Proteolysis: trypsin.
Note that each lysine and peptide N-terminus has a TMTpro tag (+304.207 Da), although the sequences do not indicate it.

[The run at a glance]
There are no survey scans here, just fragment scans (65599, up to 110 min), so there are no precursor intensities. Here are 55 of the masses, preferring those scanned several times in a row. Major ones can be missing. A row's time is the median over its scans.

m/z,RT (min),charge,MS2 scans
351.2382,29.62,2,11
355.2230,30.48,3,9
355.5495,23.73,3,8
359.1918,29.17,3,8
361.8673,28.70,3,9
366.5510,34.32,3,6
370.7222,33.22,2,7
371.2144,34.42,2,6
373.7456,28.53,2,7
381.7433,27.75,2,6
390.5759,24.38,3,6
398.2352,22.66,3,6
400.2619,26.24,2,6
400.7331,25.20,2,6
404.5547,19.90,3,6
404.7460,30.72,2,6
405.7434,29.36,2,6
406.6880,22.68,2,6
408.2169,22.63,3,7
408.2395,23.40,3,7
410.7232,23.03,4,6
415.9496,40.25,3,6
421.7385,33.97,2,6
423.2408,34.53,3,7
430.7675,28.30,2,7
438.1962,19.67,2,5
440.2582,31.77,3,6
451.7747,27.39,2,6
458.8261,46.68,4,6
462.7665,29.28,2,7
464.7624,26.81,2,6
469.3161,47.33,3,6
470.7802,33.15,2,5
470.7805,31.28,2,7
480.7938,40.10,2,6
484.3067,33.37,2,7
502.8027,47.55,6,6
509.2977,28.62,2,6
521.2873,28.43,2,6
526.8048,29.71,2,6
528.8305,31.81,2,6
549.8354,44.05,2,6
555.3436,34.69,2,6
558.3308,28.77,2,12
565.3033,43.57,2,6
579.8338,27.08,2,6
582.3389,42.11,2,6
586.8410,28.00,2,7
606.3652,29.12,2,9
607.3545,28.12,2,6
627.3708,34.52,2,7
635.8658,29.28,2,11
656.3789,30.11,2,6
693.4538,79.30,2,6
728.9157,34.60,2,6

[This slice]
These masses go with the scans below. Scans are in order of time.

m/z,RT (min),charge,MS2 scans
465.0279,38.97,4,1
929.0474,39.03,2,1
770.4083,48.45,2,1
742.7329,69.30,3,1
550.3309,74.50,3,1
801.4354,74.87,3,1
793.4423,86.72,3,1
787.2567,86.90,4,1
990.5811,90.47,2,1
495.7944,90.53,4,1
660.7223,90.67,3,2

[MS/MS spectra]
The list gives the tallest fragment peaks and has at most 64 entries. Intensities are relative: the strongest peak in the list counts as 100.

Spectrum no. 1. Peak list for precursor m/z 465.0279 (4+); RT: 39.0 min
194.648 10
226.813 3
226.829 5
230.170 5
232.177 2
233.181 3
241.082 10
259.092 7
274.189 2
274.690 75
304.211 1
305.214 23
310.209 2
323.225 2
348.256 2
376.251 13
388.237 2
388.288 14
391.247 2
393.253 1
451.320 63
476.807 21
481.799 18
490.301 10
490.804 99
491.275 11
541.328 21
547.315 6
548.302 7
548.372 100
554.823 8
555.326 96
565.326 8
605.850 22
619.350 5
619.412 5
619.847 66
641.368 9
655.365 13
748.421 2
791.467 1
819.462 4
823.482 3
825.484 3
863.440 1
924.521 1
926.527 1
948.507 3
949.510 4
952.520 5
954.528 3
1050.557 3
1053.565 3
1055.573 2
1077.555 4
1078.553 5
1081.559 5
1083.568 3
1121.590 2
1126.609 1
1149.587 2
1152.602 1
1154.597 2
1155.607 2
Proposed sequence: ADGKEEAPK (very high, 99%)
Ions assigned:
* 241.082 = int. EE-H2O
* 259.092 = int. EE
* 274.690 = y2²⁺
* 305.214 = cleaved tag
* 310.209 = y3²⁺
* 348.256 = a1
* 376.251 = b1
* 451.320 = y1
* 481.799 = b4-H2O²⁺
* 490.804 = b4²⁺
* 491.275 = b2
* 548.302 = b3
* 548.372 = y2
* 555.326 = b5²⁺
* 619.412 = y3
* 619.847 = b6²⁺
* 655.365 = b7²⁺
* 748.421 = int. GKEE

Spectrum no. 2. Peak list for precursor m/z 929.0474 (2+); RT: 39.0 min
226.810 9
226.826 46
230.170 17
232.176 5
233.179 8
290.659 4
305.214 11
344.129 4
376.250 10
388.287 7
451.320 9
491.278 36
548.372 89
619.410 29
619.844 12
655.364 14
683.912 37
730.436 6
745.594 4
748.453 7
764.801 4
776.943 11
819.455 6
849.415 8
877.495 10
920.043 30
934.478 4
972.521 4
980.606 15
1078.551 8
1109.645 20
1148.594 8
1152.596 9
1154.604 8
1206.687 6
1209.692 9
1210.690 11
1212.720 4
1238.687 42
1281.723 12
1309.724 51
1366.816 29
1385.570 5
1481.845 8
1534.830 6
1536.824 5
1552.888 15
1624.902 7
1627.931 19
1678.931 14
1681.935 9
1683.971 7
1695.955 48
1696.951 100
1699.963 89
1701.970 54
Same neutral mass as scan 1, at another charge and at about the same time. Recurring here: scan 1's b1, b2, b6²⁺, b7²⁺, y1, y2 and y3.
Proposed sequence: ADGKEEAPK (very high, 99%)
Ions assigned:
* 305.214 = cleaved tag
* 376.250 = b1
* 451.320 = y1
* 491.278 = b2
* 548.372 = y2
* 619.410 = y3
* 619.844 = b6²⁺
* 655.364 = b7²⁺
* 683.912 = y7²⁺
* 730.436 = y4-H2O
* 748.453 = y4
* 877.495 = y5
* 920.043 = precursor-H2O²⁺
* 980.606 = b4
* 1109.645 = b5
* 1210.690 = a6
* 1238.687 = b6
* 1281.723 = a7
* 1309.724 = b7
* 1366.816 = y7
* 1481.845 = y8

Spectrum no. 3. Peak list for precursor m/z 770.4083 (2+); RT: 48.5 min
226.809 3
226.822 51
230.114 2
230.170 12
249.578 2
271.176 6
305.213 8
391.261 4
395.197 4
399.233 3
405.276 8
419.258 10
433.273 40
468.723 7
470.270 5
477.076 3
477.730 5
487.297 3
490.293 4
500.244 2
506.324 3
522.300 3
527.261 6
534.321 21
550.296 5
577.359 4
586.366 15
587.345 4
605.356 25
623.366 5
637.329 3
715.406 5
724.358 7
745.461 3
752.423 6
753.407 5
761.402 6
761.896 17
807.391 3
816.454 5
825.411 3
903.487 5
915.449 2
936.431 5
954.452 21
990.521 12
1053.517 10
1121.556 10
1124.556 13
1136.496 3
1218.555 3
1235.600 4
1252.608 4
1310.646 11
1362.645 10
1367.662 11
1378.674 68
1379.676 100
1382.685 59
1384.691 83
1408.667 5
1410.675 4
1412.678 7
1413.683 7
Proposed sequence: NMSSTEVAQIR (very high, 99%)
Ions assigned:
* 271.176 = y2-NH3
* 305.213 = cleaved tag
* 391.261 = a1
* 399.233 = y3-NH3
* 419.258 = b1
* 470.270 = y4-NH3
* 487.297 = y4
* 522.300 = a2
* 550.296 = b2
* 586.366 = y5
* 637.329 = b3
* 715.406 = y6
* 724.358 = b4
* 761.402 = precursor-H2O²⁺
* 761.896 = precursor-NH3²⁺
* 807.391 = b5-H2O
* 816.454 = y7
* 825.411 = b5
* 903.487 = y8
* 936.431 = b6-H2O
* 954.452 = b6
* 990.521 = y9
* 1053.517 = b7
* 1121.556 = y10
* 1124.556 = b8
* 1235.600 = b9-NH3
* 1252.608 = b9

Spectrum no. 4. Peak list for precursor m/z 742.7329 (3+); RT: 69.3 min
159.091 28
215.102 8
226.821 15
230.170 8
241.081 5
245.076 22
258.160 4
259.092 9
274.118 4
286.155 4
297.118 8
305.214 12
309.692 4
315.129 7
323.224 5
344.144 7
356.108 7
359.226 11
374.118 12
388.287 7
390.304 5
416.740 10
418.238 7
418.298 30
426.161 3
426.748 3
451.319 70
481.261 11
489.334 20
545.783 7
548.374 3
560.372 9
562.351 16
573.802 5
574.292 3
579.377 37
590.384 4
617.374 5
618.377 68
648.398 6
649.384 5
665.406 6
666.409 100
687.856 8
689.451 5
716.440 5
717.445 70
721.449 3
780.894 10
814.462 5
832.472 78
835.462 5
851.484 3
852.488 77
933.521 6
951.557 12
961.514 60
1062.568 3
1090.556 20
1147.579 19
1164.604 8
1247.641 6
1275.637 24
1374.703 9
Proposed sequence: IAEVDEEGQVWSQK (very high, 99%)
Ions assigned:
* 159.091 = immonium W
* 215.102 = int. VD
* 241.081 = int. EE-H2O
* 245.076 = int. DE
* 258.160 = int. VW-CO
* 259.092 = int. EE
* 274.118 = int. WS
* 286.155 = int. VW
* 297.118 = int. EGQ-H2O
* 305.214 = cleaved tag
* 315.129 = int. EGQ
* 344.144 = int. EVD
* 356.108 = int. DEE-H2O
* 374.118 = int. DEE
* 390.304 = a1
* 418.238 = y4-NH3²⁺
* 418.298 = b1
* 426.748 = y4²⁺
* 451.319 = y1
* 489.334 = b2
* 562.351 = y2-NH3
* 579.377 = y2
* 590.384 = a3
* 618.377 = b3
* 648.398 = y3-H2O
* 649.384 = y3-NH3
* 666.409 = y3
* 689.451 = a4
* 717.445 = b4
* 814.462 = b5-H2O
* 832.472 = b5
* 835.462 = y4-NH3
* 852.488 = y4
* 933.521 = a6
* 951.557 = y5
* 961.514 = b6
* 1062.568 = a7
* 1090.556 = b7
* 1147.579 = b8
* 1247.641 = a9
* 1275.637 = b9
* 1374.703 = b10

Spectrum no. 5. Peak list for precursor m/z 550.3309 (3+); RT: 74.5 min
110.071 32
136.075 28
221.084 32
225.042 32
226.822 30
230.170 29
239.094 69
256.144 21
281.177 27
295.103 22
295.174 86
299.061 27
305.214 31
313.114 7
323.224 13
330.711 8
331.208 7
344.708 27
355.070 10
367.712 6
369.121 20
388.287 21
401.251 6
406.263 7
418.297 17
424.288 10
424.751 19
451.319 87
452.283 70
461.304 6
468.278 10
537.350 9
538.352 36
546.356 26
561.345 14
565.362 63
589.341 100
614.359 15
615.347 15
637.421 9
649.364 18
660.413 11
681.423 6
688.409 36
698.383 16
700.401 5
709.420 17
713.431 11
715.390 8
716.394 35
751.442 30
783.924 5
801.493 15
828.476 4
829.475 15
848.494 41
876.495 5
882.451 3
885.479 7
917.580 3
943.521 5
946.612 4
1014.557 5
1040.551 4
Proposed sequence: FHVLPWNK (very high, 99%)
Ions assigned:
* 110.071 = immonium H
* 295.174 = b2²⁺
* 305.214 = cleaved tag
* 344.708 = b3²⁺
* 367.712 = y3-NH3²⁺
* 401.251 = b4²⁺
* 424.288 = a1
* 424.751 = y4²⁺
* 451.319 = y1
* 452.283 = b1
* 561.345 = a2
* 565.362 = y2
* 589.341 = b2
* 660.413 = a3
* 688.409 = b3
* 751.442 = y3
* 801.493 = b4
* 848.494 = y4
Probably mixed in: YFTLNAVSK, charge 3, m/z 550.99; its peaks: y2 538.352, b2 615.347, y3 637.421, b3 716.394, b4 829.475, b5 943.521, b6 1014.557

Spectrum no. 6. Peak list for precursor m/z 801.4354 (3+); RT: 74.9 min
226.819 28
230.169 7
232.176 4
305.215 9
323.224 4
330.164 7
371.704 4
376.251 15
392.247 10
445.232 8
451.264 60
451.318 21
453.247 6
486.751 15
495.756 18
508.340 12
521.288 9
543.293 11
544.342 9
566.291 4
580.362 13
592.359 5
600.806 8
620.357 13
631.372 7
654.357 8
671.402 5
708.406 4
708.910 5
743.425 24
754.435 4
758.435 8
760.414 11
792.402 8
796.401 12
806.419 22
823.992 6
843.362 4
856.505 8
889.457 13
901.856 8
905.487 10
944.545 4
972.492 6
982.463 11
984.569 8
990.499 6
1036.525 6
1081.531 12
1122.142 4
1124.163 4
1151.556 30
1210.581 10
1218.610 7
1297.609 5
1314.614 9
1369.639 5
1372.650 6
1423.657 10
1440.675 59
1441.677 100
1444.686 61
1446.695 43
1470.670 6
Proposed sequence: APASEETLDLSGAIYEK (very high, 99%)
Ions assigned:
* 305.215 = cleaved tag
* 376.251 = b1
* 451.318 = y1
* 544.342 = b3
* 580.362 = y2
* 631.372 = b4
* 743.425 = y3
* 760.414 = b5
* 856.505 = y4
* 889.457 = b6
* 972.492 = b7-H2O
* 984.569 = y6
* 990.499 = b7
* 1218.610 = b9

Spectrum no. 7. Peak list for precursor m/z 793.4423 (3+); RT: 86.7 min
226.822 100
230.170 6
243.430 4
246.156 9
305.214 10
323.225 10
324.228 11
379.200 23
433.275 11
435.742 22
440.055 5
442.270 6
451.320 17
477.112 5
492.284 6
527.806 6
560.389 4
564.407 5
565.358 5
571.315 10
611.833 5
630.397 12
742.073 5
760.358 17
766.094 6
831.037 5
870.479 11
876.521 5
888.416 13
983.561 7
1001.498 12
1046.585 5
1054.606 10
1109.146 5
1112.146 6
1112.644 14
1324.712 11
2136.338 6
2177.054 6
Proposed sequence: HEWLIAPLLLQGSASPDAR (very high, 99%)
Ions assigned:
* 246.156 = y2
* 305.214 = cleaved tag
* 324.228 = int. PLL
* 379.200 = b3²⁺
* 435.742 = b4²⁺
* 442.270 = b1
* 492.284 = b5²⁺
* 527.806 = b6²⁺
* 571.315 = b2
* 760.358 = y8
* 870.479 = b4
* 888.416 = y9
* 983.561 = b5
* 1001.498 = y10
* 1054.606 = b6
* 1324.712 = y13

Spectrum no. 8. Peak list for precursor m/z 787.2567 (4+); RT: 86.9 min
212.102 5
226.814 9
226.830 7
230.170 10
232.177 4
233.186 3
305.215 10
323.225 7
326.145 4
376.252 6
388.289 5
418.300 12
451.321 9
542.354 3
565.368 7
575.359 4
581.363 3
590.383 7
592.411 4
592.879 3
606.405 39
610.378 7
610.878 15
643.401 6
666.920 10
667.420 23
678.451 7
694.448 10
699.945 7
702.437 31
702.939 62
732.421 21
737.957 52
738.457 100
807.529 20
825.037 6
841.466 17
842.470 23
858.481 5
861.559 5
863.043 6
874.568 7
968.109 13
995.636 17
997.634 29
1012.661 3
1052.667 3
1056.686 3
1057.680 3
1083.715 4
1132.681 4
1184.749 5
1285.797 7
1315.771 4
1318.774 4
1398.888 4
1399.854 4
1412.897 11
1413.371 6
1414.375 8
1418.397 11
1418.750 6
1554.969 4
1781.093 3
Proposed sequence: LFLTKPLGIGVLTTAEKK (very high, 99%)
Ions assigned:
* 305.215 = cleaved tag
* 418.300 = b1
* 451.321 = y1
* 542.354 = y4²⁺
* 565.368 = b2
* 592.879 = y5²⁺
* 606.405 = b5²⁺
* 643.401 = y6²⁺
* 678.451 = b3
* 699.945 = y7²⁺
* 825.037 = b10²⁺
* 863.043 = y11²⁺
* 874.568 = b11²⁺
* 968.109 = y13²⁺
* 995.636 = y3-NH3
* 1012.661 = y3
* 1184.749 = y5
* 1285.797 = y6
* 1398.888 = y7
* 1554.969 = y9

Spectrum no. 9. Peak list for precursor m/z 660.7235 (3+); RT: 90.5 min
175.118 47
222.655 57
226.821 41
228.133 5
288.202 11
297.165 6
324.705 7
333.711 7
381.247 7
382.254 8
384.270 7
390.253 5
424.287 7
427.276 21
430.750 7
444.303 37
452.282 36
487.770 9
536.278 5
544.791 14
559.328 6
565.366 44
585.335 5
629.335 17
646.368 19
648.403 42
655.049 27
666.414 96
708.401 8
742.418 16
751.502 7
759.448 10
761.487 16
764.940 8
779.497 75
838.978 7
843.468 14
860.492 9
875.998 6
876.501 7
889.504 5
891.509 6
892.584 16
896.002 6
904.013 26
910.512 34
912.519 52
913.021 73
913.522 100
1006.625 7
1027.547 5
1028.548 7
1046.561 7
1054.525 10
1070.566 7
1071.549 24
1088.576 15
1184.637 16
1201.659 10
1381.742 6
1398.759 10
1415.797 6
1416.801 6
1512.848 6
Proposed sequence: FITIINNTLSDIRR (very high, 99%)
Ions assigned:
* 175.118 = y1
* 222.655 = y3²⁺
* 228.133 = int. IN
* 424.287 = a1
* 427.276 = y3-NH3
* 430.750 = y7²⁺
* 444.303 = y3
* 452.282 = b1
* 487.770 = y8²⁺
* 536.278 = y9-NH3²⁺
* 544.791 = y9²⁺
* 559.328 = y4
* 565.366 = b2
* 629.335 = y5-NH3
* 646.368 = y5
* 648.403 = b3-H2O
* 655.049 = precursor-NH3³⁺
* 666.414 = b3
* 708.401 = y12²⁺
* 742.418 = y6-NH3
* 751.502 = a4
* 759.448 = y6
* 761.487 = b4-H2O
* 764.940 = y13²⁺
* 779.497 = b4
* 843.468 = y7-NH3
* 860.492 = y7
* 892.584 = b5
* 1006.625 = b6
* 1070.566 = y9-H2O
* 1071.549 = y9-NH3
* 1088.576 = y9
* 1184.637 = y10-NH3
* 1201.659 = y10
* 1398.759 = y12-NH3
* 1415.797 = y12
* 1416.801 = y12 isotope

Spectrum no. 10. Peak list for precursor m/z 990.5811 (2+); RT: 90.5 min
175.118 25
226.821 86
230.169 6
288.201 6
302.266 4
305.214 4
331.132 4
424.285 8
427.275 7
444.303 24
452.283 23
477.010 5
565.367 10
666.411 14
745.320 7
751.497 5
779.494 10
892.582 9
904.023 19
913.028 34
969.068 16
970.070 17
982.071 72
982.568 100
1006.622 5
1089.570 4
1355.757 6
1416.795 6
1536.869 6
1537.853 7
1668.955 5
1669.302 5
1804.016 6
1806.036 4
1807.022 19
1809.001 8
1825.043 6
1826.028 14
The same neutral mass as scan 9, at another charge and at about the same time. Shared peaks include scan 9's b1, b2, b3, b4, b5, b6, y1 and y3.
Proposed sequence: FITIINNTLSDIRR (very high, 99%)
Ions assigned:
* 175.118 = y1
* 305.214 = cleaved tag
* 424.285 = a1
* 427.275 = y3-NH3
* 444.303 = y3
* 452.283 = b1
* 565.367 = b2
* 666.411 = b3
* 751.497 = a4
* 779.494 = b4
* 892.582 = b5
* 982.071 = precursor-NH3²⁺
* 982.568 = precursor-NH3²⁺ isotope
* 1006.622 = b6
* 1536.869 = b11
* 1806.036 = b13

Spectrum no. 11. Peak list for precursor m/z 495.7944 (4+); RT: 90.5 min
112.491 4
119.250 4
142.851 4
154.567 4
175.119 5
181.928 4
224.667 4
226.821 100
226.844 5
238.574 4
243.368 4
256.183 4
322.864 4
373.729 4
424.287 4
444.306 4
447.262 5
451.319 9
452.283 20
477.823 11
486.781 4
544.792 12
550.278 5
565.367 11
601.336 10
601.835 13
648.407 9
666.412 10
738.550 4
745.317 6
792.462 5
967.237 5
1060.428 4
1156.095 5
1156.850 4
The same neutral mass as scan 9, at another charge and at about the same time. The peaks in common include that scan's b1, b2, b3, y1, y3 and y9²⁺.
Proposed sequence: FITIINNTLSDIRR (very high, 99%)
Ions assigned:
* 175.119 = y1
* 424.287 = a1
* 444.306 = y3
* 452.283 = b1
* 544.792 = y9²⁺
* 565.367 = b2
* 601.336 = y10²⁺
* 601.835 = y10²⁺ isotope
* 648.407 = b3-H2O
* 666.412 = b3

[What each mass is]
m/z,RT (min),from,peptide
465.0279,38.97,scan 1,ADGKEEAPK
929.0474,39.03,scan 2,ADGKEEAPK
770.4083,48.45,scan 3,NMSSTEVAQIR
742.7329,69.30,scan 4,IAEVDEEGQVWSQK
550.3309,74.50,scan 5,FHVLPWNK
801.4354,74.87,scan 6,APASEETLDLSGAIYEK
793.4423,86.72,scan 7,HEWLIAPLLLQGSASPDAR
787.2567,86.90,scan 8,LFLTKPLGIGVLTTAEKK
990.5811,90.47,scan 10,FITIINNTLSDIRR
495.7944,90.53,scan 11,FITIINNTLSDIRR
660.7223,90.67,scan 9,FITIINNTLSDIRR